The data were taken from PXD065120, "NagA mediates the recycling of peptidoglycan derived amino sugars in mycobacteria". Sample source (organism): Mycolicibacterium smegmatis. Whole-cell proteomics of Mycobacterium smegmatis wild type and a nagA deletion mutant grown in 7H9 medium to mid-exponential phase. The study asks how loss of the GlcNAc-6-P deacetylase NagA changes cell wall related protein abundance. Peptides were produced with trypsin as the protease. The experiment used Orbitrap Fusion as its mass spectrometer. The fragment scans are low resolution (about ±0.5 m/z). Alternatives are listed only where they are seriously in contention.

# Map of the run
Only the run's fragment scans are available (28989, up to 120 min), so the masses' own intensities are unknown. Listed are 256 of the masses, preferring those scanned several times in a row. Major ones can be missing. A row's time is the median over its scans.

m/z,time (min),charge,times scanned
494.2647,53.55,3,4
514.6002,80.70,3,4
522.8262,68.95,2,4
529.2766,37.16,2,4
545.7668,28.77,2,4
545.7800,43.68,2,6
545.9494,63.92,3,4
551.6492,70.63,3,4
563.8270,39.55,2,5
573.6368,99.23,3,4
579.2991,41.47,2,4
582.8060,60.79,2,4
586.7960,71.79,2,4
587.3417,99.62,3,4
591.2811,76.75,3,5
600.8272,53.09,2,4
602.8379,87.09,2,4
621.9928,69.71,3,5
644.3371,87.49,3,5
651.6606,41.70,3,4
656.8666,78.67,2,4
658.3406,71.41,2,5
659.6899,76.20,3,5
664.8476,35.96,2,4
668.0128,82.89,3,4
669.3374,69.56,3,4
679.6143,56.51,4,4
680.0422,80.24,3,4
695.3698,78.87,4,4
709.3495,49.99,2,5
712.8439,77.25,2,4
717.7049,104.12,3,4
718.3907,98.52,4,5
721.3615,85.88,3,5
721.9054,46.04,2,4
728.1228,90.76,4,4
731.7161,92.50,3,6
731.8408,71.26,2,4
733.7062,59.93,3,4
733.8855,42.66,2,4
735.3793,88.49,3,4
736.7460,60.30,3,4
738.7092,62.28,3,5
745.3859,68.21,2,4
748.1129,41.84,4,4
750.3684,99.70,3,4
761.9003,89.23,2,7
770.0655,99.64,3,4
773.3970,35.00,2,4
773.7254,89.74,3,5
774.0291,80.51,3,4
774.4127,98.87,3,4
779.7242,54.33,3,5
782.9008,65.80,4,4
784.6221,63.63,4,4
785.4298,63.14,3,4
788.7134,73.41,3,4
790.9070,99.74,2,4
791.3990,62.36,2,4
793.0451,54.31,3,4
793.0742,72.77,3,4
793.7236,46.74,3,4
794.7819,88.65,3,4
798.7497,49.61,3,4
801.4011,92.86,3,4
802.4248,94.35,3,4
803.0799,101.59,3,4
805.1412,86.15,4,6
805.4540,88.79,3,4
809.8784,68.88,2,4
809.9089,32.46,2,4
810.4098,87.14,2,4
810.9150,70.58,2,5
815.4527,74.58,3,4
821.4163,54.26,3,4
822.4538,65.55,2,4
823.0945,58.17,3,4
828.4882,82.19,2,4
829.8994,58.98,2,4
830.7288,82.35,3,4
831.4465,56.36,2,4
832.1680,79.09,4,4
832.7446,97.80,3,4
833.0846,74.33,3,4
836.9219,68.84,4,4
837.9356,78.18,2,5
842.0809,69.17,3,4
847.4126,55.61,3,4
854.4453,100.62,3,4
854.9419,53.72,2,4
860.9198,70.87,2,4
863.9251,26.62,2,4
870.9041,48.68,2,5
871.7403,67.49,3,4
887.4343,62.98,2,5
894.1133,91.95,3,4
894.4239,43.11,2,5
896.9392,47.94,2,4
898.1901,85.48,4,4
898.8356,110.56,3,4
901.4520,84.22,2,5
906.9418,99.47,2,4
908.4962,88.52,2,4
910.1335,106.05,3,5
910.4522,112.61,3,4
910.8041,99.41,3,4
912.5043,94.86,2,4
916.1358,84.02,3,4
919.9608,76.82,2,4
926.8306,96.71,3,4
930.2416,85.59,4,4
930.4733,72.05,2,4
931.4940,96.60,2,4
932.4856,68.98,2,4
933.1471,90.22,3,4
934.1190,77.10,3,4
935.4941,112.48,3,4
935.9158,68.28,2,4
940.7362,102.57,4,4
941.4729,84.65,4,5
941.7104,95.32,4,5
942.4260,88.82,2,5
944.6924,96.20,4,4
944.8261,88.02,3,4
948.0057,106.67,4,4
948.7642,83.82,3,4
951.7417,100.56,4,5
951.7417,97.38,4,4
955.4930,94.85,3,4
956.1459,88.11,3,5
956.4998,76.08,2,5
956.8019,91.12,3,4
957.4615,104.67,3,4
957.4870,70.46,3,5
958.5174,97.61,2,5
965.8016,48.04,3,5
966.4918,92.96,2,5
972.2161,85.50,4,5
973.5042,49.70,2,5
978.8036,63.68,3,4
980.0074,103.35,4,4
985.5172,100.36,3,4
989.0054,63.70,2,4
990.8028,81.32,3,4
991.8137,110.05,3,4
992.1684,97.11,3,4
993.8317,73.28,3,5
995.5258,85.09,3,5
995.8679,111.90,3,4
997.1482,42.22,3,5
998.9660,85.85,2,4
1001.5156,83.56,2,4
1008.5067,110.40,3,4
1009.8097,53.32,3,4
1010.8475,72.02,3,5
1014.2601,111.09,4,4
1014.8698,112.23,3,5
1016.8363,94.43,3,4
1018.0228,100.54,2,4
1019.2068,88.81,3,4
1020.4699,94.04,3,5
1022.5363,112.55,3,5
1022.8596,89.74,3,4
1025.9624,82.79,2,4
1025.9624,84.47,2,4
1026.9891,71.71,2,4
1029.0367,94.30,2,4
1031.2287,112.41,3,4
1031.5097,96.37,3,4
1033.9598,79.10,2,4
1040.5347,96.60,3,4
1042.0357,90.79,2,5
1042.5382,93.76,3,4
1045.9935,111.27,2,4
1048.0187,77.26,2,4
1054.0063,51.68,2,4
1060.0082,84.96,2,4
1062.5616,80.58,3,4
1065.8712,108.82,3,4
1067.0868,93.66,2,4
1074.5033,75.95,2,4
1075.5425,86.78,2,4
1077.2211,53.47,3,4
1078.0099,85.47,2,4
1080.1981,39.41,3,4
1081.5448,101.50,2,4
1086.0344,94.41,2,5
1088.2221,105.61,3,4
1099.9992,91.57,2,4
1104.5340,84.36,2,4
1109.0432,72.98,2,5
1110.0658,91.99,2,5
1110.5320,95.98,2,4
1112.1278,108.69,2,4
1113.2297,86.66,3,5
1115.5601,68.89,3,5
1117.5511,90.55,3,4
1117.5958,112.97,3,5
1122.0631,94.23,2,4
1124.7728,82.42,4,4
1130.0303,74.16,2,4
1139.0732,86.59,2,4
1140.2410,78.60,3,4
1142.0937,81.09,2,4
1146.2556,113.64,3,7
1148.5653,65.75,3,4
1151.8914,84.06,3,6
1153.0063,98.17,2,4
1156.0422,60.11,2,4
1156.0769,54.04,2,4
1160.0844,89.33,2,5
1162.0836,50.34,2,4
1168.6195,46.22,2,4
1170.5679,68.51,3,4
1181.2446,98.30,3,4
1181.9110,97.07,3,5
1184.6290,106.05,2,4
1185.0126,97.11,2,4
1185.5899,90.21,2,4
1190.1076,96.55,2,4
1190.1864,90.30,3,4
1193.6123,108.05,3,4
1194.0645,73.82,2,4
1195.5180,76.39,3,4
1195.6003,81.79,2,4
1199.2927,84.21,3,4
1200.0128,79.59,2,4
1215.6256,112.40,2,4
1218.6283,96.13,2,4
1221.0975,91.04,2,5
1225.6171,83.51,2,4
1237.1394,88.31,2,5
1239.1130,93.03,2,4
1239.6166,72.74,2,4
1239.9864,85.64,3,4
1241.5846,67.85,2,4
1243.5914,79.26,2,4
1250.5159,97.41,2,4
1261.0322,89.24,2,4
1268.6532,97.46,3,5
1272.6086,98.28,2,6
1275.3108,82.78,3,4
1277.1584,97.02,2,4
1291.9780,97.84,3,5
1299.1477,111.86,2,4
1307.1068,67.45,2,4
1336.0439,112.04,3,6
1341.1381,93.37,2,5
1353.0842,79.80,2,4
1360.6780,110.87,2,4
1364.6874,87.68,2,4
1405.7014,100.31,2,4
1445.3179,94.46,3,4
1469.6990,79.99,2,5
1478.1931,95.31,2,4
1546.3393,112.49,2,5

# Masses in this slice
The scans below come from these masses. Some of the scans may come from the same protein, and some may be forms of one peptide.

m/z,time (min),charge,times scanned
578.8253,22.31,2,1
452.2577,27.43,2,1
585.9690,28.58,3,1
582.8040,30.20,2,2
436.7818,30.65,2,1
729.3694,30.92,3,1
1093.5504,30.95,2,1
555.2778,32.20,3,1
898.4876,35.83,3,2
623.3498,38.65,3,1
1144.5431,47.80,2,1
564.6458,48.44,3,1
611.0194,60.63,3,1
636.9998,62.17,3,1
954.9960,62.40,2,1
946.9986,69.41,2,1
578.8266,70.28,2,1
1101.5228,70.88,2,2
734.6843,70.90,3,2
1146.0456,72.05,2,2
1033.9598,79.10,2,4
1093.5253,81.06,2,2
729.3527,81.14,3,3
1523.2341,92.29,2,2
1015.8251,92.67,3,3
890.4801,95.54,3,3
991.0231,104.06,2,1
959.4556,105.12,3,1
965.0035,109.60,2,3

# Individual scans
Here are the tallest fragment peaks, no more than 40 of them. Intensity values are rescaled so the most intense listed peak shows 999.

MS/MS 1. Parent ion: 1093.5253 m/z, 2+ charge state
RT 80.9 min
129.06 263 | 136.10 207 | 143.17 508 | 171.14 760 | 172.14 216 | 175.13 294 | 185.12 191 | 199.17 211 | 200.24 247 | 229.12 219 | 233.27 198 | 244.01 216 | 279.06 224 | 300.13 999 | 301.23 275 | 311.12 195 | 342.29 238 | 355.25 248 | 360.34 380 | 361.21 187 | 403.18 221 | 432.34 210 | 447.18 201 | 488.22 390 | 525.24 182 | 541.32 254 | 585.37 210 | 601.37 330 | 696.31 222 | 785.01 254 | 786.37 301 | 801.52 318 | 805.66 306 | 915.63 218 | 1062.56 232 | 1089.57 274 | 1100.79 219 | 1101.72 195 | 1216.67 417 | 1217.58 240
Candidate: AVEMFYDDDADLSIIQGRK (prob. 90%)
Protein: Ketol-acid reductoisomerase (NADP(+)) (ilvC, A0QUX8)
Peak labels: {"y(3)": 360.34, "y(4)": 488.22, "y(5)": 601.37, "y(7)": 801.52, "y(10)": 1100.79, "b(2)": 171.14, "b(3)": 300.13, "y(1)-18": 129.06, "y(3)-18": 342.29, "a(2)": 143.17, "a(4)": 403.18, "imm Y": 136.10}

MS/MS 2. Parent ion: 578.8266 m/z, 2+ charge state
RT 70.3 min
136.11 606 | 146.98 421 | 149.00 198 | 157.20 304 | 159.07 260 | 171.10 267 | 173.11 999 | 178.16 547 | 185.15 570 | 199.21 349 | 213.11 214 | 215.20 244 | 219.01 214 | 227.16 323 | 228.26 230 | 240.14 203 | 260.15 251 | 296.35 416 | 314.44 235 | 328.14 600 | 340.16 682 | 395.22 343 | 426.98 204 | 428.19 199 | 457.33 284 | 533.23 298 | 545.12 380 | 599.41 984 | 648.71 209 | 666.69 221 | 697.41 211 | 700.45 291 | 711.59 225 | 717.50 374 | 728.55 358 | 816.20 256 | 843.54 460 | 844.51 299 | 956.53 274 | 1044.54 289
Candidate: LSLDEPELLK (prob. 99%)
Protein: Cell division control protein Cdc48 (MSMEG_0858, A0QQS4)
Peak labels: {"y(1)": 146.98, "y(2)": 260.15, "y(5)": 599.41, "y(6)": 728.55, "y(7)": 843.54, "y(8)": 956.53, "b(3)": 314.44, "b(3)-18": 296.35, "a(2)": 173.11, "y(7) M+1": 844.51}

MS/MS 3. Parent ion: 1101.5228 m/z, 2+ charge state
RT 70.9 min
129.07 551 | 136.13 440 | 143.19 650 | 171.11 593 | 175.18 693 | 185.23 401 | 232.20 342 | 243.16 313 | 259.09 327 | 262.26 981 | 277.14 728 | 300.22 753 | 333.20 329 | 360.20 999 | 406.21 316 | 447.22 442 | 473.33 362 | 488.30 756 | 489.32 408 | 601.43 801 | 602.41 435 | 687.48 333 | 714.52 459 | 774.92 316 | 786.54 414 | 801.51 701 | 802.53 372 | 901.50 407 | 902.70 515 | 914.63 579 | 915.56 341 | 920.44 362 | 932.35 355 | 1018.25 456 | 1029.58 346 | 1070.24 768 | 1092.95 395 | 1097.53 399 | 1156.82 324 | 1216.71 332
Relative to scan 1, this peptide measures about 15.99 Da heavier. The peaks in common include scan 1's b(2), b(3), y(3), y(4), y(5) and y(7).
Candidate: AVEM[+15.9949]FYDDDADLSIIQGRK (prob. 99%)
Protein: Ketol-acid reductoisomerase (NADP(+)) (ilvC, A0QUX8)
Peak labels: {"y(3)": 360.20, "y(4)": 488.30, "y(5)": 601.43, "y(6)": 714.52, "y(7)": 801.51, "y(8)": 914.63, "y(9)": 1029.58, "b(2)": 171.11, "b(3)": 300.22, "b(4)": 447.22, "a(2)": 143.19, "imm Y": 136.13, "y(7) M+1": 802.53, "y(8) M+1": 915.56}

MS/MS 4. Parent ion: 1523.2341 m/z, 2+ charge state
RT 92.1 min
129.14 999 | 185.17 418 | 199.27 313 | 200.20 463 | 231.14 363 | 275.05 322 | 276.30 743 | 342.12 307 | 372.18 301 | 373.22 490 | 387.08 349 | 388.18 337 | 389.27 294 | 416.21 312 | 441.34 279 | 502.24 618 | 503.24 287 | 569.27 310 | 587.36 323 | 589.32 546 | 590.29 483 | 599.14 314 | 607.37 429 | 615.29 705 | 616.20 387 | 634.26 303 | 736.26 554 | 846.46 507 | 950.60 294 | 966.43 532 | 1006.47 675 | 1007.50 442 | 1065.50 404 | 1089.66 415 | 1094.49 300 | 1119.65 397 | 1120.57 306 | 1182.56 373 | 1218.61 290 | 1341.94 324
Candidate: TTFKEETETDLFGEQAVLC[+57.0215]GGTEELIK (prob. 90%)
Protein: Ketol-acid reductoisomerase (NADP(+)) (ilvC, A0QUX8)
Peak labels: {"y(3)": 373.22, "y(4)": 502.24, "y(8)": 846.46, "y(9)": 1006.47, "y(10)": 1119.65, "y(11)": 1218.61, "b(5)": 607.37, "b(6)": 736.26, "b(8)": 966.43, "b(10)": 1182.56, "y(1)-18": 129.14, "b(2)-18": 185.17, "b(5)-18": 589.32, "y(9) M+1": 1007.50, "y(10) M+1": 1120.57}

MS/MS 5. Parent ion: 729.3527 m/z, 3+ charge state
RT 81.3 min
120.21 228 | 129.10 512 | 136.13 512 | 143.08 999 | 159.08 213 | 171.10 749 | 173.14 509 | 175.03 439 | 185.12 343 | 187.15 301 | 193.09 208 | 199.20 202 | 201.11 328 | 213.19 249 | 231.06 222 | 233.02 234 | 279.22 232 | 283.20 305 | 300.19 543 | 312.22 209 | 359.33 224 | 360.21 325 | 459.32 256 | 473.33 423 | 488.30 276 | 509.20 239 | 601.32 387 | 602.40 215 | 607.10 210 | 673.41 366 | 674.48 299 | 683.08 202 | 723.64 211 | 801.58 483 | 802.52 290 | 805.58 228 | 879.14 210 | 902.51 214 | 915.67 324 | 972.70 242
Same neutral mass as scan 1, at another charge and at about the same time. The peaks in common include scan 1's b(2), b(3), y(3), y(4), y(5) and y(7).
Candidate: AVEMFYDDDADLSIIQGRK (prob. 90%)
Protein: Ketol-acid reductoisomerase (NADP(+)) (ilvC, A0QUX8)
Peak labels: {"y(3)": 360.21, "y(4)": 488.30, "y(5)": 601.32, "y(7)": 801.58, "b(2)": 171.10, "b(3)": 300.19, "y(1)-18": 129.10, "a(2)": 143.08, "imm F": 120.21, "imm Y": 136.13, "y(7) M+1": 802.52}

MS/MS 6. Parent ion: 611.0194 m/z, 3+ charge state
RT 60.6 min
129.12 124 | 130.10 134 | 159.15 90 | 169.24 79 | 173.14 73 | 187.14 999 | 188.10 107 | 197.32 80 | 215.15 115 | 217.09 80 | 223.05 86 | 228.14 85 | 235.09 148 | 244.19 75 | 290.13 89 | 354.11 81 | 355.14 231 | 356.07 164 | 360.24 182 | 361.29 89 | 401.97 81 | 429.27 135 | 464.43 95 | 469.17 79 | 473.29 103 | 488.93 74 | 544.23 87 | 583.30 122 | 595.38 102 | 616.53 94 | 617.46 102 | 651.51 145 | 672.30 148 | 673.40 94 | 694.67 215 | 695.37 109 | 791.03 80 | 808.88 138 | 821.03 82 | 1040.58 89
Candidate: TLGATPHLGVLVSGPAGVGK (prob. 90%)
Protein: Cell division control protein Cdc48 (MSMEG_0858, A0QQS4)
Peak labels: {"y(4)": 360.24, "y(8)": 672.30, "y(12)": 1040.58, "y(15)^2": 694.67, "y(18)^2": 808.88, "b(2)": 215.15, "y(1)-18": 129.12, "y(1)-17": 130.10, "b(2)-18": 197.32, "a(2)": 187.14, "a(3)": 244.19}

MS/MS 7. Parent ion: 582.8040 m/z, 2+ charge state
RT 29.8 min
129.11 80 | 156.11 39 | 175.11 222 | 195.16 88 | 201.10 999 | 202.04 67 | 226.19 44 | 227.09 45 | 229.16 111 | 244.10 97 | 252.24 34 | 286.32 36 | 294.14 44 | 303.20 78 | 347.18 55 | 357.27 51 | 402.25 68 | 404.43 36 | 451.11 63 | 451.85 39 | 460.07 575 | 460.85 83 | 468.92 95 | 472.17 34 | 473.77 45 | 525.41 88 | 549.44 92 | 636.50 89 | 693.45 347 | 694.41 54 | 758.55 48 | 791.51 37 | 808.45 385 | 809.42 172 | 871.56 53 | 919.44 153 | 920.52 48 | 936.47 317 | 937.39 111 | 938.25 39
Candidate: DIQDGSFVKR (prob. 99%)
Protein: Ketol-acid reductoisomerase (NADP(+)) (ilvC, A0QUX8)
Peak labels: {"y(1)": 175.11, "y(2)": 303.20, "y(3)": 402.25, "y(4)": 549.44, "y(5)": 636.50, "y(6)": 693.45, "y(6)^2": 347.18, "y(7)": 808.45, "y(8)": 936.47, "y(8)^2": 468.92, "y(9)^2": 525.41, "b(2)": 229.16, "b(3)": 357.27, "b(4)": 472.17, "y(2)-17": 286.32, "y(7)-17": 791.51, "y(8)-17": 919.44, "a(2)": 201.10, "y(6) M+1": 694.41, "y(7) M+1": 809.42, "y(8)-17 M+1": 920.52, "y(8) M+1": 937.39}

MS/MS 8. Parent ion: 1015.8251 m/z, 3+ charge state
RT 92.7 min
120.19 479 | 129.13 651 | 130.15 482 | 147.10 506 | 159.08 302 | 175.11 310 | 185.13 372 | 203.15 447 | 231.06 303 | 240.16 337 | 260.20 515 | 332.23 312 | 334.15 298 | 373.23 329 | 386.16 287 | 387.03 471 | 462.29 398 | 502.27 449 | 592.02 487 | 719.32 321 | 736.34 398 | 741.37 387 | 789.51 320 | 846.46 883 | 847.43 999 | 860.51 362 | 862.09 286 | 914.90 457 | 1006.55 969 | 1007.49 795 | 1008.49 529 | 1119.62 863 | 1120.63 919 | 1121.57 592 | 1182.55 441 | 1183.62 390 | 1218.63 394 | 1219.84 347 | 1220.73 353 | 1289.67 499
The same neutral mass as scan 4, in a different charge state. Shared peaks include that scan's b(6), b(10), y(3), y(4), y(8), y(9), y(10) and y(11).
Candidate: TTFKEETETDLFGEQAVLC[+57.0215]GGTEELIK (prob. 99%)
Protein: Ketol-acid reductoisomerase (NADP(+)) (ilvC, A0QUX8)
Peak labels: {"y(1)": 147.10, "y(2)": 260.20, "y(3)": 373.23, "y(4)": 502.27, "y(7)": 789.51, "y(8)": 846.46, "y(9)": 1006.55, "y(10)": 1119.62, "y(11)": 1218.63, "y(12)": 1289.67, "b(2)": 203.15, "b(6)": 736.34, "b(10)": 1182.55, "b(10)^2": 592.02, "b(16)^2": 914.90, "y(1)-18": 129.13, "y(7)-18^2": 386.16, "b(2)-18": 185.13, "b(6)-17": 719.32, "a(2)": 175.11, "imm F": 120.19, "b(10) M+1": 1183.62}

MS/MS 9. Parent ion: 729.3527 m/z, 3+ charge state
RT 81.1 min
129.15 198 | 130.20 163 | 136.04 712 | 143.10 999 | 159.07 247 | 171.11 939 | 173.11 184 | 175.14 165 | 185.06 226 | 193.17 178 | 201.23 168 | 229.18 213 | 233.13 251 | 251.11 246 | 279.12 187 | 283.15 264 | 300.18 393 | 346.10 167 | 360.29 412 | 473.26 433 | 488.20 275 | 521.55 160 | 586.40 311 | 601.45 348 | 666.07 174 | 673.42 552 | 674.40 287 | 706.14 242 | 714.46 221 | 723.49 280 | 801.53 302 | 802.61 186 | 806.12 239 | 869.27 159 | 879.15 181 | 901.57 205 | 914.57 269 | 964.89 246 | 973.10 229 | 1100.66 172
The same precursor as scan 5 and at about the same time. The peaks in common include scan 5's b(2), b(3), y(3), y(4), y(5) and y(7).
Candidate: AVEMFYDDDADLSIIQGRK (prob. 99%)
Protein: Ketol-acid reductoisomerase (NADP(+)) (ilvC, A0QUX8)
Peak labels: {"y(3)": 360.29, "y(4)": 488.20, "y(5)": 601.45, "y(6)": 714.46, "y(7)": 801.53, "y(8)": 914.57, "y(10)": 1100.66, "y(12)^2": 666.07, "y(15)^3": 586.40, "b(2)": 171.11, "b(3)": 300.18, "y(1)-18": 129.15, "a(2)": 143.10, "imm Y": 136.04, "y(7) M+1": 802.61}

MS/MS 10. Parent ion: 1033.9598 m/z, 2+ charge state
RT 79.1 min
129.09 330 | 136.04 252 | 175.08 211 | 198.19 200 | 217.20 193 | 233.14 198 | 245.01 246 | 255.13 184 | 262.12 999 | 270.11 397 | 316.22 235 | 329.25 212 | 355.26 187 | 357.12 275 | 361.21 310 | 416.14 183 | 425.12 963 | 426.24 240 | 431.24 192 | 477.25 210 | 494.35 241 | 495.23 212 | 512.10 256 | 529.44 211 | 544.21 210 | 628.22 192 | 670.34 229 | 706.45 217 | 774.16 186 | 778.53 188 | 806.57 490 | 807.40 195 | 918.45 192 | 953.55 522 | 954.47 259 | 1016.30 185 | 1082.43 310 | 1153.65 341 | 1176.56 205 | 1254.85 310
Candidate: M[+15.9949]NYSVSDTAEFGGYLSGPR (prob. 99%)
Protein: Ketol-acid reductoisomerase (NADP(+)) (ilvC, A0QUX8)
Peak labels: {"y(1)": 175.08, "y(3)": 329.25, "y(4)": 416.14, "y(5)": 529.44, "y(8)": 806.57, "y(9)": 953.55, "y(9)^2": 477.25, "y(10)": 1082.43, "y(11)": 1153.65, "y(12)": 1254.85, "y(12)^2": 628.22, "y(15)^2": 778.53, "b(2)": 262.12, "b(3)": 425.12, "b(4)": 512.10, "y(2)-17": 255.13, "b(2)-17": 245.01, "b(4)-18": 494.35, "a(6)": 670.34, "imm Y": 136.04, "b(3) M+1": 426.24, "y(8) M+1": 807.40, "y(9) M+1": 954.47}

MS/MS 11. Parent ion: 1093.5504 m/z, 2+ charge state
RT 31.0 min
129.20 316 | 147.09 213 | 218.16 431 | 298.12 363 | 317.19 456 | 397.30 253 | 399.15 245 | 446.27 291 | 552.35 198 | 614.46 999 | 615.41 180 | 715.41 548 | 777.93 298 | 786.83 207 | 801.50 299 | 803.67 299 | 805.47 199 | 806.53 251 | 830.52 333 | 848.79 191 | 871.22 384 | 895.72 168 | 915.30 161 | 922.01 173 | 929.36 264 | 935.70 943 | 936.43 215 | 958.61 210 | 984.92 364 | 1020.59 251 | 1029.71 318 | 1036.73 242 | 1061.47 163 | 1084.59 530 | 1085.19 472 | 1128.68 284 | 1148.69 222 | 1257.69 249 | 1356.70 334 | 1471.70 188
Candidate: SREKAEEQGLEVDTPAEVAK (prob. 99%)
Protein: Ketol-acid reductoisomerase (NADP(+)) (ilvC, A0QUX8)
Peak labels: {"y(1)": 147.09, "y(2)": 218.16, "y(3)": 317.19, "y(4)": 446.27, "y(6)": 614.46, "y(7)": 715.41, "y(9)": 929.36, "y(13)": 1356.70, "b(8)": 958.61, "b(10)": 1128.68, "b(11)": 1257.69, "b(13)": 1471.70, "b(14)^2": 786.83, "b(16)^2": 871.22, "b(17)^2": 935.70, "b(18)^2": 984.92, "b(19)^2": 1020.59, "y(1)-18": 129.20, "y(8) or b(7)": 830.52, "parent-18^2": 1084.59, "y(6) M+1": 615.41}

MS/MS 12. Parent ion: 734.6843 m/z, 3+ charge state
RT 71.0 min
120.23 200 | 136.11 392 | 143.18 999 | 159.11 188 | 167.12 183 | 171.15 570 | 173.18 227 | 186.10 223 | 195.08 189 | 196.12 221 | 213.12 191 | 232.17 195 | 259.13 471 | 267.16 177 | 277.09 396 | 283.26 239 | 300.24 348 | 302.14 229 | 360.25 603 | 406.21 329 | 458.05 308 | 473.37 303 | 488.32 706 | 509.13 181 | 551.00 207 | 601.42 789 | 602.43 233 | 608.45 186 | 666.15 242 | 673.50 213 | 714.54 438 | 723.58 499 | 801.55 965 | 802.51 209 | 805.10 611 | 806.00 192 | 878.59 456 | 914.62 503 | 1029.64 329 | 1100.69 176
The same neutral mass as scan 3, in a different charge state and at about the same time. The peaks in common include that scan's b(3), y(3), y(4), y(5), y(6), y(7), y(8) and y(9).
Candidate: AVEM[+15.9949]FYDDDADLSIIQGRK (prob. 99%)
Protein: Ketol-acid reductoisomerase (NADP(+)) (ilvC, A0QUX8)
Peak labels: {"y(3)": 360.25, "y(4)": 488.32, "y(5)": 601.42, "y(6)": 714.54, "y(7)": 801.55, "y(8)": 914.62, "y(8)^2": 458.05, "y(9)": 1029.64, "y(10)": 1100.69, "y(10)^2": 551.00, "y(11)^2": 608.45, "y(11)^3": 406.21, "y(12)^2": 666.15, "y(13)^2": 723.58, "y(14)^2": 805.10, "y(15)^2": 878.59, "b(2)": 171.15, "b(3)": 300.24, "a(2)": 143.18, "imm F": 120.23, "imm Y": 136.11, "y(5) M+1": 602.43, "y(7) M+1": 802.51}

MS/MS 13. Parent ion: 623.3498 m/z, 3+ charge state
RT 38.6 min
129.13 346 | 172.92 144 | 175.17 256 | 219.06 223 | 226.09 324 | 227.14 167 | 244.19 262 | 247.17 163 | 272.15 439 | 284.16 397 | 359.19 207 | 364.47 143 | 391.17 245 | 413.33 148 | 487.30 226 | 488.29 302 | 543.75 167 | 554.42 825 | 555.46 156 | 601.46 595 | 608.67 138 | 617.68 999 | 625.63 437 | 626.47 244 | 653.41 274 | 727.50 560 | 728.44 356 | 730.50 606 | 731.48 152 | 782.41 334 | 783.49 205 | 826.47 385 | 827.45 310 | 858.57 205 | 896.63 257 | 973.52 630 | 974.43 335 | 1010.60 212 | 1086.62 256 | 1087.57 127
Candidate: RLVANVEGGNKELEALR (prob. 99%)
Protein: Ketol-acid reductoisomerase (NADP(+)) (ilvC, A0QUX8)
Peak labels: {"y(1)": 175.17, "y(3)": 359.19, "y(4)": 488.29, "y(5)": 601.46, "y(6)": 730.50, "y(7)": 858.57, "y(10)": 1086.62, "y(10)^2": 543.75, "y(11)^2": 608.67, "b(5)": 554.42, "b(6)": 653.41, "b(7)": 782.41, "b(9)": 896.63, "b(10)": 1010.60, "b(12)-18^2": 625.63, "a(1)": 129.13, "parent-18^3": 617.68, "b(5) M+1": 555.46, "y(6) M+1": 731.48, "b(7) M+1": 783.49, "y(10) M+1": 1087.57}

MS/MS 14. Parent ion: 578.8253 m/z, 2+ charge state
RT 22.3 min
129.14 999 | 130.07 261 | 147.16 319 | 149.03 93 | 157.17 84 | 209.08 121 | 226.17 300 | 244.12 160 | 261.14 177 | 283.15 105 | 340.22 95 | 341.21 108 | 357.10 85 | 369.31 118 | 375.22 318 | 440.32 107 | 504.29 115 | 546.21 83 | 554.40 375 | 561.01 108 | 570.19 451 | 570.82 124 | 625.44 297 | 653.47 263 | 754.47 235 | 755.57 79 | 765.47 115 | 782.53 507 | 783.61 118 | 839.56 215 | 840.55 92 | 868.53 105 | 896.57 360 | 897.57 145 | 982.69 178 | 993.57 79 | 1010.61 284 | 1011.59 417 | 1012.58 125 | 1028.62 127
Relative to scan 13, this peptide measures about 711.39 Da lighter. Shared peaks include scan 13's b(5), b(6), b(7), b(9) and b(10). Moved by the same mass: that scan's y(7) to 147.16 (y(1) here), y(10) to 375.22 (y(4) here).
Candidate: RLVANVEGGNK (prob. 99%)
Protein: Ketol-acid reductoisomerase (NADP(+)) (ilvC, A0QUX8)
Peak labels: {"y(1)": 147.16, "y(2)": 261.14, "y(4)": 375.22, "y(5)": 504.29, "b(3)": 369.31, "b(4)": 440.32, "b(5)": 554.40, "b(6)": 653.47, "b(7)": 782.53, "b(8)": 839.56, "b(9)": 896.57, "b(10)": 1010.61, "b(7)-17": 765.47, "b(10)-17": 993.57, "a(1)": 129.14, "a(3)": 341.21, "a(6)": 625.44, "a(7)": 754.47, "a(9)": 868.53, "parent-18^2": 570.19, "b(7) M+1": 783.61, "b(8) M+1": 840.55, "b(9) M+1": 897.57}

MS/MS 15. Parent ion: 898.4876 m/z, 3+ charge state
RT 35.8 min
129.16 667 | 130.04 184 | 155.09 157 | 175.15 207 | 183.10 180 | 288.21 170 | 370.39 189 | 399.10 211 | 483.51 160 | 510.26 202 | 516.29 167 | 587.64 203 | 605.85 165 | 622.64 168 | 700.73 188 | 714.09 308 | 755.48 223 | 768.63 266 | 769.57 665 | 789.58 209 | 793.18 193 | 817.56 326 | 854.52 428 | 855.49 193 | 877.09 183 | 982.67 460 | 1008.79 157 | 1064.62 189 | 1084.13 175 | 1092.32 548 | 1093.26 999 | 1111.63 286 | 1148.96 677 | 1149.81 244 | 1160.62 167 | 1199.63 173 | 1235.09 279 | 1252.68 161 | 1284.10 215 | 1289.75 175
Candidate: KVAVIGYGSQGHAHSLSLRDSGVQVK (prob. 60%) / anything else (prob. 40%)
Protein: Ketol-acid reductoisomerase (NADP(+)) (ilvC, A0QUX8), if the peptide is right
Peak labels: {"y(15)^2": 817.56, "y(21)^2": 1092.32, "y(22)^2": 1148.96, "b(23)^2": 1160.62, "y(1)-18": 129.16}

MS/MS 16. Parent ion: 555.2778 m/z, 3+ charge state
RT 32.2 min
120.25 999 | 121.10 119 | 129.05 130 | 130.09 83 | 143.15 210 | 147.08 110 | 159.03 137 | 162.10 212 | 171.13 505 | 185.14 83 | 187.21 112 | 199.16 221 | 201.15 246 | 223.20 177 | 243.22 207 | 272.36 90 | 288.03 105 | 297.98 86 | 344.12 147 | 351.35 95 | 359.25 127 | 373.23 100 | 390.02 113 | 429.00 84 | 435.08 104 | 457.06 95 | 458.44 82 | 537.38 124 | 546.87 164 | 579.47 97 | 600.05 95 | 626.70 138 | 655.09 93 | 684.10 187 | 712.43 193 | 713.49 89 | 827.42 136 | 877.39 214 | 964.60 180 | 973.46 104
Candidate: VVVDGTEHDHTWIR (prob. 99%)
Protein: Uricase (MSMEI_1258, I7G578)
Peak labels: {"y(5)": 712.43, "y(6)": 827.42, "y(7)": 964.60, "y(11)^2": 684.10, "b(2)": 199.16, "a(2)": 171.13, "imm W": 159.03, "y(5) M+1": 713.49}

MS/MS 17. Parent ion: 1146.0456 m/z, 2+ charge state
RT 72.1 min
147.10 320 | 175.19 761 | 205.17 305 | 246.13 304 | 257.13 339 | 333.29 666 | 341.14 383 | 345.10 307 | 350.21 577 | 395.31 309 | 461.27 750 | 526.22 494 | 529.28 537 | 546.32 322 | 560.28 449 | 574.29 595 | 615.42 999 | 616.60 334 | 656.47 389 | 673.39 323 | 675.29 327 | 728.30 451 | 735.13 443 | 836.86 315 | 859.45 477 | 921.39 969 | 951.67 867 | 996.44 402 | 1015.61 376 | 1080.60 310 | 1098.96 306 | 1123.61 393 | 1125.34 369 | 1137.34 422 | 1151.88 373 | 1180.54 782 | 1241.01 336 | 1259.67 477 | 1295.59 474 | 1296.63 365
Candidate: FGQQIVVSHDGGDYLNWEAR (prob. 99%)
Protein: Peroxynitrite isomerase 2 (MSMEG_5792, A0R4D2)
Peak labels: {"y(1)": 175.19, "y(2)": 246.13, "y(5)": 675.29, "y(9)": 1123.61, "y(10)": 1180.54, "y(11)": 1295.59, "b(2)": 205.17, "b(3)": 333.29, "b(4)": 461.27, "b(5)": 574.29, "b(6)": 673.39, "b(8)": 859.45, "b(9)": 996.44, "a(5)": 546.32, "parent-18^2": 1137.34, "y(11) M+1": 1296.63}

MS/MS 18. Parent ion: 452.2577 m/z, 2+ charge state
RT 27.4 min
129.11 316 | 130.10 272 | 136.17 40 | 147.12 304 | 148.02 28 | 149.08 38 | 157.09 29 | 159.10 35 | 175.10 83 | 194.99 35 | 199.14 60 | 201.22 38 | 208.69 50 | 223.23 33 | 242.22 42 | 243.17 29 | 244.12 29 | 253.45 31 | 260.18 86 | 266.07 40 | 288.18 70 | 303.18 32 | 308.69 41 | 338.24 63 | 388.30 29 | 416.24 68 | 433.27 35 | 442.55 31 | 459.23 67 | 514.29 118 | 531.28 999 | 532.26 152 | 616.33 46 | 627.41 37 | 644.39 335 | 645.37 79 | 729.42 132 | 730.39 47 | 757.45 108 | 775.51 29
Candidate: RMQDILK (prob. 99%)
Protein: Ketol-acid reductoisomerase (NADP(+)) (ilvC, A0QUX8)
Peak labels: {"y(1)": 147.12, "y(5)^2": 308.69, "b(2)": 288.18, "b(3)": 416.24, "b(4)": 531.28, "b(5)": 644.39, "b(6)": 757.45, "y(2)-18": 242.22, "b(4)-17": 514.29, "b(5)-17": 627.41, "a(1)": 129.11, "a(3)": 388.30, "a(2) or y(2)": 260.18, "y(6)-18 or a(6)": 729.42, "b(4) M+1": 532.26, "b(5) M+1": 645.37}

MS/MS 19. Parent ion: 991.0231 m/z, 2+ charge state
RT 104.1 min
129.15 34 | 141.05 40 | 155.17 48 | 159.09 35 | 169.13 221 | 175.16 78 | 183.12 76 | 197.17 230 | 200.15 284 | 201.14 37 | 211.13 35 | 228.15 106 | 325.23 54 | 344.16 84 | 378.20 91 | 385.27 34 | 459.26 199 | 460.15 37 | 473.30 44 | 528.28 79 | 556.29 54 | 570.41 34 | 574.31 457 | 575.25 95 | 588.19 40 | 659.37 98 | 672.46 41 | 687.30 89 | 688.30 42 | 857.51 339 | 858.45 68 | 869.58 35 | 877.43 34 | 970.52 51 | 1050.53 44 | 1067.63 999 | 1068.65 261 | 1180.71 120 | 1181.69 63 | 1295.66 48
Candidate: NIPVFDDLPLPADTANLR (prob. 99%)
Protein: Peroxynitrite isomerase 2 (MSMEG_5792, A0R4D2)
Peak labels: {"y(1)": 175.16, "y(4)": 473.30, "y(5)": 574.31, "y(8)": 857.51, "y(9)": 970.52, "y(10)": 1067.63, "y(11)": 1180.71, "y(12)": 1295.66, "y(16)^2": 877.43, "b(2)": 228.15, "b(3)": 325.23, "y(3)-17": 385.27, "y(5)-18": 556.29, "y(6)-17": 672.46, "y(10)-17": 1050.53, "b(2)-17": 211.13, "a(2)": 200.15, "y(5) M+1": 575.25, "y(8) M+1": 858.45, "y(10) M+1": 1068.65, "y(11) M+1": 1181.69}

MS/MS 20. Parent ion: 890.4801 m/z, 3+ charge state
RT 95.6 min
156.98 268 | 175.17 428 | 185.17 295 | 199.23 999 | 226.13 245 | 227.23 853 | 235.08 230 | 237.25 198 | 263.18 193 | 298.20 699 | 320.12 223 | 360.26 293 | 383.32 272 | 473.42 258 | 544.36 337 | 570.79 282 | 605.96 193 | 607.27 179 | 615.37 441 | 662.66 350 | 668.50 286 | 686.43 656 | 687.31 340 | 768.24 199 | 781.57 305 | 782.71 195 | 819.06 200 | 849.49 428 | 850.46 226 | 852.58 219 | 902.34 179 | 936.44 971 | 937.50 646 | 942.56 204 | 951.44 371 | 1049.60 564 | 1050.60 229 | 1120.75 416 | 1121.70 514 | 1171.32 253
Candidate: LIAIDQDPKGEGQALALSYAAAIGGAR (prob. 99%)
Protein: Ketol-acid reductoisomerase (NADP(+)) (ilvC, A0QUX8)
Peak labels: {"y(1)": 175.17, "y(4)": 360.26, "y(5)": 473.42, "y(5)^2": 237.25, "y(6)": 544.36, "y(7)": 615.37, "y(8)": 686.43, "y(9)": 849.49, "y(10)": 936.44, "y(11)": 1049.60, "y(12)": 1120.75, "y(20)^2": 951.44, "b(2)": 227.23, "b(3)": 298.20, "y(8)-18": 668.50, "a(2)": 199.23, "a(4)": 383.32, "y(8) M+1": 687.31, "y(9) M+1": 850.46, "y(10) M+1": 937.50, "y(11) M+1": 1050.60}

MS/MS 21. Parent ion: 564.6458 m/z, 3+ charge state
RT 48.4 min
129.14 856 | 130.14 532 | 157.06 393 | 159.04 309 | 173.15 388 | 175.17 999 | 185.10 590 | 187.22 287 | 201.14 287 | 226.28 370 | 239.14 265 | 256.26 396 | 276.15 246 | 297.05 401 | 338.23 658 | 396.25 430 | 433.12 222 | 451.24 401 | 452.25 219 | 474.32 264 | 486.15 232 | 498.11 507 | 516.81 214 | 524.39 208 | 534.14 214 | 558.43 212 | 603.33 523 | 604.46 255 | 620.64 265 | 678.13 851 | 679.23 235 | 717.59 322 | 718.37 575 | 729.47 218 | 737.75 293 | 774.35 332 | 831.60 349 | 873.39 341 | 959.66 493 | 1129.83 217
Candidate: VTHPQAVKLDEWLR (prob. 99%)
Protein: Cell division control protein Cdc48 (MSMEG_0858, A0QQS4)
Peak labels: {"y(1)": 175.17, "y(3)": 474.32, "y(4)": 603.33, "y(5)": 718.37, "y(6)": 831.60, "y(7)": 959.66, "y(9)": 1129.83, "y(11)^2": 678.13, "y(12)^3": 498.11, "b(2)": 201.14, "b(3)": 338.23, "y(1)-18": 157.06, "a(2)": 173.15, "imm W": 159.04, "y(4) M+1": 604.46}

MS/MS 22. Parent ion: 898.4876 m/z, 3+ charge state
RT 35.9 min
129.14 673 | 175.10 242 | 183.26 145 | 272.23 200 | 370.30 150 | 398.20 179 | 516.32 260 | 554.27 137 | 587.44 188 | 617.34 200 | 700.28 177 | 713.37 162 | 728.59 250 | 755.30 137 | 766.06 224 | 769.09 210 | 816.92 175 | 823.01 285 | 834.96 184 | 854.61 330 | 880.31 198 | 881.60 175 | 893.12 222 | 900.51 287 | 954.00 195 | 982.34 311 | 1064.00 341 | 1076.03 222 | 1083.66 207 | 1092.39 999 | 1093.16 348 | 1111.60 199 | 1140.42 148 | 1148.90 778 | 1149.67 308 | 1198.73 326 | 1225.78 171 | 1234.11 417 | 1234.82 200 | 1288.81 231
Candidate: KVAVIGYGSQGHAHSLSLRDSGVQVK (prob. 90%)
Protein: Ketol-acid reductoisomerase (NADP(+)) (ilvC, A0QUX8)
Peak labels: {"y(6)": 617.34, "y(12)": 1288.81, "y(18)^2": 954.00, "y(19)^2": 982.34, "y(20)^2": 1064.00, "y(21)^2": 1092.39, "y(21)^3": 728.59, "y(22)^2": 1148.90, "y(24)^2": 1234.11, "y(24)^3": 823.01, "b(4)": 398.20, "y(1)-18": 129.14, "a(4)": 370.30, "y(13)^2 or b(7)-18": 713.37, "b(24)^3 or y(24)-18^3": 816.92}

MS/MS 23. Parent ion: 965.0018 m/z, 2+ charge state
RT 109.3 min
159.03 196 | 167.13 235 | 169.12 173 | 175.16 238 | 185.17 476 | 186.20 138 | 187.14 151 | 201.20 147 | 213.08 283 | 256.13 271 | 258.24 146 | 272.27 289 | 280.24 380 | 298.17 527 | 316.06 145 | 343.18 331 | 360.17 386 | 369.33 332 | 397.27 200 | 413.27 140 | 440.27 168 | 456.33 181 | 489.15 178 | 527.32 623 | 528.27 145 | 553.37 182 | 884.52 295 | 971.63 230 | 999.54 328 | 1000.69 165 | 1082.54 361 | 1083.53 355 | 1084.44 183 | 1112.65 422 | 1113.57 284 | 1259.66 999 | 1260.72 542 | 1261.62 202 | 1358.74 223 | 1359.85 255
Candidate: DSAPSLVFLDEIDALAPR (prob. 99%)
Protein: Cell division control protein Cdc48 (MSMEG_0858, A0QQS4)
Peak labels: {"y(1)": 175.16, "y(2)": 272.27, "y(3)": 343.18, "y(4)": 456.33, "y(5)": 527.32, "y(8)": 884.52, "y(9)": 999.54, "y(10)": 1112.65, "y(11)": 1259.66, "y(12)": 1358.74, "b(2)-18": 185.17, "b(3)-18": 256.13, "b(5)-18": 440.27, "b(6)-18": 553.37, "y(5) M+1": 528.27, "y(9) M+1": 1000.69, "y(10) M+1": 1113.57, "y(11) M+1": 1260.72}

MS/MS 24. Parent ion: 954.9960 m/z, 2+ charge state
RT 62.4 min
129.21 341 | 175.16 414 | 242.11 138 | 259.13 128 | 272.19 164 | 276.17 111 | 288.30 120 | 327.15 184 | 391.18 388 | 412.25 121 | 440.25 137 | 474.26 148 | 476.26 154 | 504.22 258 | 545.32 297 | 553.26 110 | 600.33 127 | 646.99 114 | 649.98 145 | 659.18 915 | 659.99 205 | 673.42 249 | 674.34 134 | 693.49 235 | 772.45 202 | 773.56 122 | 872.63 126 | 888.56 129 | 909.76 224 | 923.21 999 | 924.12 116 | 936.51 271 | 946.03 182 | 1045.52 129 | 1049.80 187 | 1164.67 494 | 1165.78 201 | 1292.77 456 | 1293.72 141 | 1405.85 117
Relative to scan 7, the neutral mass is about 744.38 Da heavier. Recurring here: that scan's y(1), y(6) and y(8).
Candidate: M[+15.9949]QDILKDIQDGSFVKR (prob. 99%)
Protein: Ketol-acid reductoisomerase (NADP(+)) (ilvC, A0QUX8)
Peak labels: {"y(1)": 175.16, "y(6)": 693.49, "y(8)": 936.51, "y(9)": 1049.80, "y(10)": 1164.67, "y(11)": 1292.77, "y(11)^2": 646.99, "y(12)": 1405.85, "b(2)": 276.17, "b(3)": 391.18, "b(4)": 504.22, "y(15)-18^2": 872.63, "b(2)-17": 259.13, "b(5)-17": 600.33, "a(4)": 476.26, "parent-18^2": 946.03, "y(10) M+1": 1165.78, "y(11) M+1": 1293.72}

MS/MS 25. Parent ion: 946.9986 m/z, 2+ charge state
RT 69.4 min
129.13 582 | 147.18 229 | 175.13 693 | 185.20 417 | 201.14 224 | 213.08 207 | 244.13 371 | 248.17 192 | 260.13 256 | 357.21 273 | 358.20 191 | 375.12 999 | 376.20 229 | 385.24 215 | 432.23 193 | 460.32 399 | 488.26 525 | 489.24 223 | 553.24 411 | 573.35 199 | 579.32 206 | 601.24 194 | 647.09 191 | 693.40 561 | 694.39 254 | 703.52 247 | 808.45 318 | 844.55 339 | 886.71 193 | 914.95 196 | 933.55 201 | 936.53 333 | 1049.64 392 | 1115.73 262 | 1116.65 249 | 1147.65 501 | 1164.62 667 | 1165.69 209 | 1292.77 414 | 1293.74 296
Against scan 24, the neutral mass is about 15.99 Da lighter. The peaks in common include scan 24's y(1), y(6), y(8), y(9), y(10), y(11) and y(11)^2. Shifted by that mass: that scan's b(2) to 260.13, b(3) to 375.12, b(4) to 488.26.
Candidate: MQDILKDIQDGSFVKR (prob. 99%)
Protein: Ketol-acid reductoisomerase (NADP(+)) (ilvC, A0QUX8)
Peak labels: {"y(1)": 175.13, "y(6)": 693.40, "y(7)": 808.45, "y(8)": 936.53, "y(9)": 1049.64, "y(10)": 1164.62, "y(11)": 1292.77, "y(11)^2": 647.09, "y(12)^2": 703.52, "b(2)": 260.13, "b(3)": 375.12, "b(4)": 488.26, "b(5)": 601.24, "b(7)": 844.55, "y(3)-17": 385.24, "b(3)-18": 357.21, "a(5)": 573.35, "b(3) M+1": 376.20, "b(4) M+1": 489.24, "y(6) M+1": 694.39, "y(10) M+1": 1165.69, "y(11) M+1": 1293.74}

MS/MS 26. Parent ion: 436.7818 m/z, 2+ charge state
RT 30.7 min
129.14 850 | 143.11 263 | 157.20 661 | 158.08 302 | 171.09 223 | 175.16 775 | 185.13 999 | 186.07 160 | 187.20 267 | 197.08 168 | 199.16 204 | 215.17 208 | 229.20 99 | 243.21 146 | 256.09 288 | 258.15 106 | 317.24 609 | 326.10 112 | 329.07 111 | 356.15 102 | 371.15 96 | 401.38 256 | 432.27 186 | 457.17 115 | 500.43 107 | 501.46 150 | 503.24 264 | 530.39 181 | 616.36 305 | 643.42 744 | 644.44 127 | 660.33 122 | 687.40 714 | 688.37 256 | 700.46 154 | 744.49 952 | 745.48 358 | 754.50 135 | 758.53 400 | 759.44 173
Candidate: KTLELLR (prob. 99%)
Protein: arsenate reductase (glutathione/glutaredoxin) (MSMEI_5279, I7GE44)
Peak labels: {"y(1)": 175.16, "y(3)": 401.38, "y(4)": 530.39, "y(5)": 643.42, "y(6)": 744.49, "y(1)-18": 157.20, "y(5) M+1": 644.44, "y(6) M+1": 745.48}

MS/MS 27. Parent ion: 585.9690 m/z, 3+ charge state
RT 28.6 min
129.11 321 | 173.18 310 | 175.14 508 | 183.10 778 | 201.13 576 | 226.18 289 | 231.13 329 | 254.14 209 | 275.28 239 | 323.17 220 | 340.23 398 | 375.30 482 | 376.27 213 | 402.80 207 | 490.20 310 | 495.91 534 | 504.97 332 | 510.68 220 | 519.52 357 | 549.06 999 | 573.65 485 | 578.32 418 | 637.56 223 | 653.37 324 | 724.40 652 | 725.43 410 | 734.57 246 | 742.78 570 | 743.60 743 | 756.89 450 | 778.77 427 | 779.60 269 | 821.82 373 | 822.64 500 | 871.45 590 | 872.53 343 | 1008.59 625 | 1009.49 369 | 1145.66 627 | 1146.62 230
Candidate: LSAPNKHHFAYDLSR (prob. 99%)
Protein: Uricase (MSMEI_1258, I7G578)
Peak labels: {"y(1)": 175.14, "y(3)": 375.30, "y(4)": 490.20, "y(5)": 653.37, "y(6)": 724.40, "y(7)": 871.45, "y(8)": 1008.59, "y(8)^2": 504.97, "y(9)": 1145.66, "y(9)^2": 573.65, "y(10)^2": 637.56, "y(12)^2": 742.78, "y(13)^2": 778.77, "y(13)^3": 519.52, "y(14)^2": 821.82, "b(2)": 201.13, "b(2)-18": 183.10, "b(3)-18": 254.14, "a(2)": 173.18, "y(12)^3 or y(8)-18^2": 495.91, "y(7) M+1": 872.53, "y(8) M+1": 1009.49, "y(9) M+1": 1146.62}

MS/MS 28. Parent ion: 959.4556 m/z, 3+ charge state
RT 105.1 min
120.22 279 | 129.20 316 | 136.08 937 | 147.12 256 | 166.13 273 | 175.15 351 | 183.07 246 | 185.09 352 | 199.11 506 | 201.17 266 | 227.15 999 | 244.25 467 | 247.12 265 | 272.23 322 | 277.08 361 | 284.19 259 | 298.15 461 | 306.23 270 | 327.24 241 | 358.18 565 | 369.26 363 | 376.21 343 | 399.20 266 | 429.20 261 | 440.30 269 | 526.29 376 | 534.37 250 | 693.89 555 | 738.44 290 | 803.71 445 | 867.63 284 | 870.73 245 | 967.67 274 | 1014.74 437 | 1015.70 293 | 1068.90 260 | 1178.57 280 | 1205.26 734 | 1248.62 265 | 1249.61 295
Candidate: TGFEVM[+15.9949]VEAGYAPEMAYFEVLHELK (prob. 85%) / anything else (prob. 15%)
Protein: Ketol-acid reductoisomerase (NADP(+)) (ilvC, A0QUX8)
Peak labels: {"y(1)": 147.12, "y(4)": 526.29, "y(6)": 738.44, "y(7)": 867.63, "y(8)": 1014.74, "y(10)": 1248.62, "y(13)^2": 803.71, "b(3)": 306.23, "b(5)": 534.37, "y(1)-18": 129.20, "imm F": 120.22, "imm Y": 136.08, "y(8) M+1": 1015.70}

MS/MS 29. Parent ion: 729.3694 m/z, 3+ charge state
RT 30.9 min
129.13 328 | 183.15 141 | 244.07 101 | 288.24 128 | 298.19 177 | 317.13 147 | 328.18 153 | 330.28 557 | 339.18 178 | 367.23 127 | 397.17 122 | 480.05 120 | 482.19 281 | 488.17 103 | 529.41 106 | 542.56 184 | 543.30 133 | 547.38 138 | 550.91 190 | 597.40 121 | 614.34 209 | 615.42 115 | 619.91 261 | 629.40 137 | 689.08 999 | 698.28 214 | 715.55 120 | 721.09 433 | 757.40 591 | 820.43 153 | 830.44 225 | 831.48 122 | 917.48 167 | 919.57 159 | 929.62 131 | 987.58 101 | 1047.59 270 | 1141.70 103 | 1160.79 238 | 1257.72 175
Same neutral mass as scan 11, at another charge and at about the same time. The peaks in common include that scan's b(11), y(3), y(6), y(7) and y(9).
Candidate: SREKAEEQGLEVDTPAEVAK (prob. 90%)
Protein: Ketol-acid reductoisomerase (NADP(+)) (ilvC, A0QUX8)
Peak labels: {"y(3)": 317.13, "y(6)": 614.34, "y(7)": 715.55, "y(9)": 929.62, "b(2)": 244.07, "b(8)^2": 480.05, "b(11)": 1257.72, "b(11)^2": 629.40, "y(1)-18": 129.13, "y(6)-17": 597.40, "y(8) or b(7)": 830.44}

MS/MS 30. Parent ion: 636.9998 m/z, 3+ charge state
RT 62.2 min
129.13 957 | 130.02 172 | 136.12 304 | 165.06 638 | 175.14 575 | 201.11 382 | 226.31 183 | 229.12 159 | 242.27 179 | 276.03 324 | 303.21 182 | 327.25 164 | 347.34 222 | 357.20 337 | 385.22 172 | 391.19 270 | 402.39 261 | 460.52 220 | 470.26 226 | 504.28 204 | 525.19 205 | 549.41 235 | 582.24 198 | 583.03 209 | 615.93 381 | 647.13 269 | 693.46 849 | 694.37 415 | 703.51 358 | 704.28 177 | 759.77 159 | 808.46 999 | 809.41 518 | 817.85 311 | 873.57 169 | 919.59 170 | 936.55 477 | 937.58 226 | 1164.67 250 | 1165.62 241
The same neutral mass as scan 24, at another charge and at about the same time. Recurring here: scan 24's b(2), b(3), b(4), y(1), y(6), y(8), y(10) and y(11)^2.
Candidate: M[+15.9949]QDILKDIQDGSFVKR (prob. 99%)
Protein: Ketol-acid reductoisomerase (NADP(+)) (ilvC, A0QUX8)
Peak labels: {"y(1)": 175.14, "y(2)": 303.21, "y(3)": 402.39, "y(4)": 549.41, "y(6)": 693.46, "y(6)^2": 347.34, "y(7)": 808.46, "y(8)": 936.55, "y(9)^2": 525.19, "y(10)": 1164.67, "y(10)^2": 583.03, "y(11)^2": 647.13, "y(12)^2": 703.51, "y(14)^2": 817.85, "b(2)": 276.03, "b(3)": 391.19, "b(4)": 504.28, "y(3)-17": 385.22, "y(6) M+1": 694.37, "y(7) M+1": 809.41, "y(8) M+1": 937.58}

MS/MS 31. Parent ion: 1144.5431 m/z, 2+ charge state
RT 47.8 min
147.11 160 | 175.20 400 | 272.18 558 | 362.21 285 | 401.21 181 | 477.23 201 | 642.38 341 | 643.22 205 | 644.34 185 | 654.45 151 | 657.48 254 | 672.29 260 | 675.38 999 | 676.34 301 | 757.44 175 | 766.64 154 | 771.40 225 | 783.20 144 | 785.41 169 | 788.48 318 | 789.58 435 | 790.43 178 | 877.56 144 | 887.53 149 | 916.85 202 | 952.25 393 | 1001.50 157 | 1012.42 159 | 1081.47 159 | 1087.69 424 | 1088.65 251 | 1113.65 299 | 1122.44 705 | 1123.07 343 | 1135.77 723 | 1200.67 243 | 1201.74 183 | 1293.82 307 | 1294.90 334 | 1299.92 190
Candidate: GDFSGAHLTGDQSQVLPTDSQK (prob. 90%)
Protein: Uricase (MSMEI_1258, I7G578)
Peak labels: {"y(1)": 147.11, "y(3)": 362.21, "y(4)": 477.23, "y(6)": 675.38, "y(7)": 788.48, "y(8)": 887.53, "y(16)^2": 877.56, "b(7)": 672.29, "b(8)": 785.41, "y(7)-17": 771.40, "a(8)": 757.44, "parent-18^2": 1135.77, "y(6) M+1": 676.34}

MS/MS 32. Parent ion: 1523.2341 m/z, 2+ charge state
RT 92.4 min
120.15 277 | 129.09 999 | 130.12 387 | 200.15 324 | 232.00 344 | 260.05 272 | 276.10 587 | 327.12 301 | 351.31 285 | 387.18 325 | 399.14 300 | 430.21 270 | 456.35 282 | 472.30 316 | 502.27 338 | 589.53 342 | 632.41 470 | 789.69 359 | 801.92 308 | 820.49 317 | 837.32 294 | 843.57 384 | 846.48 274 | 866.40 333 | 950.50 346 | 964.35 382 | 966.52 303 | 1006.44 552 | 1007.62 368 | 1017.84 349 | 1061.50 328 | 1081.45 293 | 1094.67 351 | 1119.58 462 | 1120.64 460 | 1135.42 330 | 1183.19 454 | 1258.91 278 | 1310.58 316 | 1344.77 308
The same precursor as scan 4 and at about the same time. The peaks in common include scan 4's b(8), y(4), y(8), y(9) and y(10).
Candidate: TTFKEETETDLFGEQAVLC[+57.0215]GGTEELIK (prob. 90%)
Protein: Ketol-acid reductoisomerase (NADP(+)) (ilvC, A0QUX8)
Peak labels: {"y(2)": 260.05, "y(4)": 502.27, "y(8)": 846.48, "y(9)": 1006.44, "y(10)": 1119.58, "b(7)": 837.32, "b(8)": 966.52, "y(1)-18": 129.09, "imm F": 120.15, "y(9) M+1": 1007.62}

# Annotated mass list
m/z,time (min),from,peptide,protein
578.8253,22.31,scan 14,RLVANVEGGNK,ilvC
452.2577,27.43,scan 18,RMQDILK,ilvC
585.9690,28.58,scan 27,LSAPNKHHFAYDLSR,Uricase (I7G578)
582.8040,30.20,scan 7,DIQDGSFVKR,ilvC
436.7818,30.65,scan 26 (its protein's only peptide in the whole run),KTLELLR,arsenate reductase (glutathione/glutaredoxin) (I7GE44) (rests on one peptide)
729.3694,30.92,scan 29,SREKAEEQGLEVDTPAEVAK,ilvC
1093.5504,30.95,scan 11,SREKAEEQGLEVDTPAEVAK,ilvC
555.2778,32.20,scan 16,VVVDGTEHDHTWIR,Uricase (I7G578)
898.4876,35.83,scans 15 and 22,KVAVIGYGSQGHAHSLSLRDSGVQVK,ilvC
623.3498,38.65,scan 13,RLVANVEGGNKELEALR,ilvC
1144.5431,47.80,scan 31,GDFSGAHLTGDQSQVLPTDSQK,Uricase (I7G578)
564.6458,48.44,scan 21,VTHPQAVKLDEWLR,Cell division control protein Cdc48 (A0QQS4)
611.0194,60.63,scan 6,TLGATPHLGVLVSGPAGVGK,Cell division control protein Cdc48 (A0QQS4)
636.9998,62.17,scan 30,M[+15.9949]QDILKDIQDGSFVKR,ilvC
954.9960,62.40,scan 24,M[+15.9949]QDILKDIQDGSFVKR,ilvC
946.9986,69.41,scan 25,MQDILKDIQDGSFVKR,ilvC
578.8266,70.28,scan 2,LSLDEPELLK,Cell division control protein Cdc48 (A0QQS4)
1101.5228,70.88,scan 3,AVEM[+15.9949]FYDDDADLSIIQGRK,ilvC
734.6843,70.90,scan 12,AVEM[+15.9949]FYDDDADLSIIQGRK,ilvC
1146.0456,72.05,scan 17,FGQQIVVSHDGGDYLNWEAR,MSMEG_5792
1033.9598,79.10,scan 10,M[+15.9949]NYSVSDTAEFGGYLSGPR,ilvC
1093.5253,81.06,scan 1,AVEMFYDDDADLSIIQGRK,ilvC
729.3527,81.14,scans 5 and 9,AVEMFYDDDADLSIIQGRK,ilvC
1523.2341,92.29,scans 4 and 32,TTFKEETETDLFGEQAVLC[+57.0215]GGTEELIK,ilvC
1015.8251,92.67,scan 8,TTFKEETETDLFGEQAVLC[+57.0215]GGTEELIK,ilvC
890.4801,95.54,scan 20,LIAIDQDPKGEGQALALSYAAAIGGAR,ilvC
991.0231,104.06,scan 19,NIPVFDDLPLPADTANLR,MSMEG_5792
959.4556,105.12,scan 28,TGFEVM[+15.9949]VEAGYAPEMAYFEVLHELK,ilvC
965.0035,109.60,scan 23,DSAPSLVFLDEIDALAPR,Cell division control protein Cdc48 (A0QQS4)

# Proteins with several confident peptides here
- Scans 1, 3, 4, 5, 7, 8, 9, 10, 11, 12, 13, 14, 18, 20, 22, 24, 25, 28, 29, 30 and 32: 12 peptides of Ketol-acid reductoisomerase (NADP(+)) (ilvC, A0QUX8). These scans cover residues 2-45, 54-73, 151-177, 183-234, 248-266 and 275-307 of its 337 residues. Scan 15 may belong here too.
- Scans 2, 6, 21 and 23: 4 peptides of Cell division control protein Cdc48 (MSMEG_0858, A0QQS4). These scans cover residues 233-276 and 576-593 of its 745 residues.
- Scans 16, 27 and 31: 3 peptides of Uricase (MSMEI_1258, I7G578). These scans cover residues 41-62, 110-123 and 241-255 of its 299 residues.
- Scans 17 and 19: 2 peptides of Peroxynitrite isomerase 2 (MSMEG_5792, A0R4D2). These scans cover residues 31-48 and 82-101 of its 218 residues.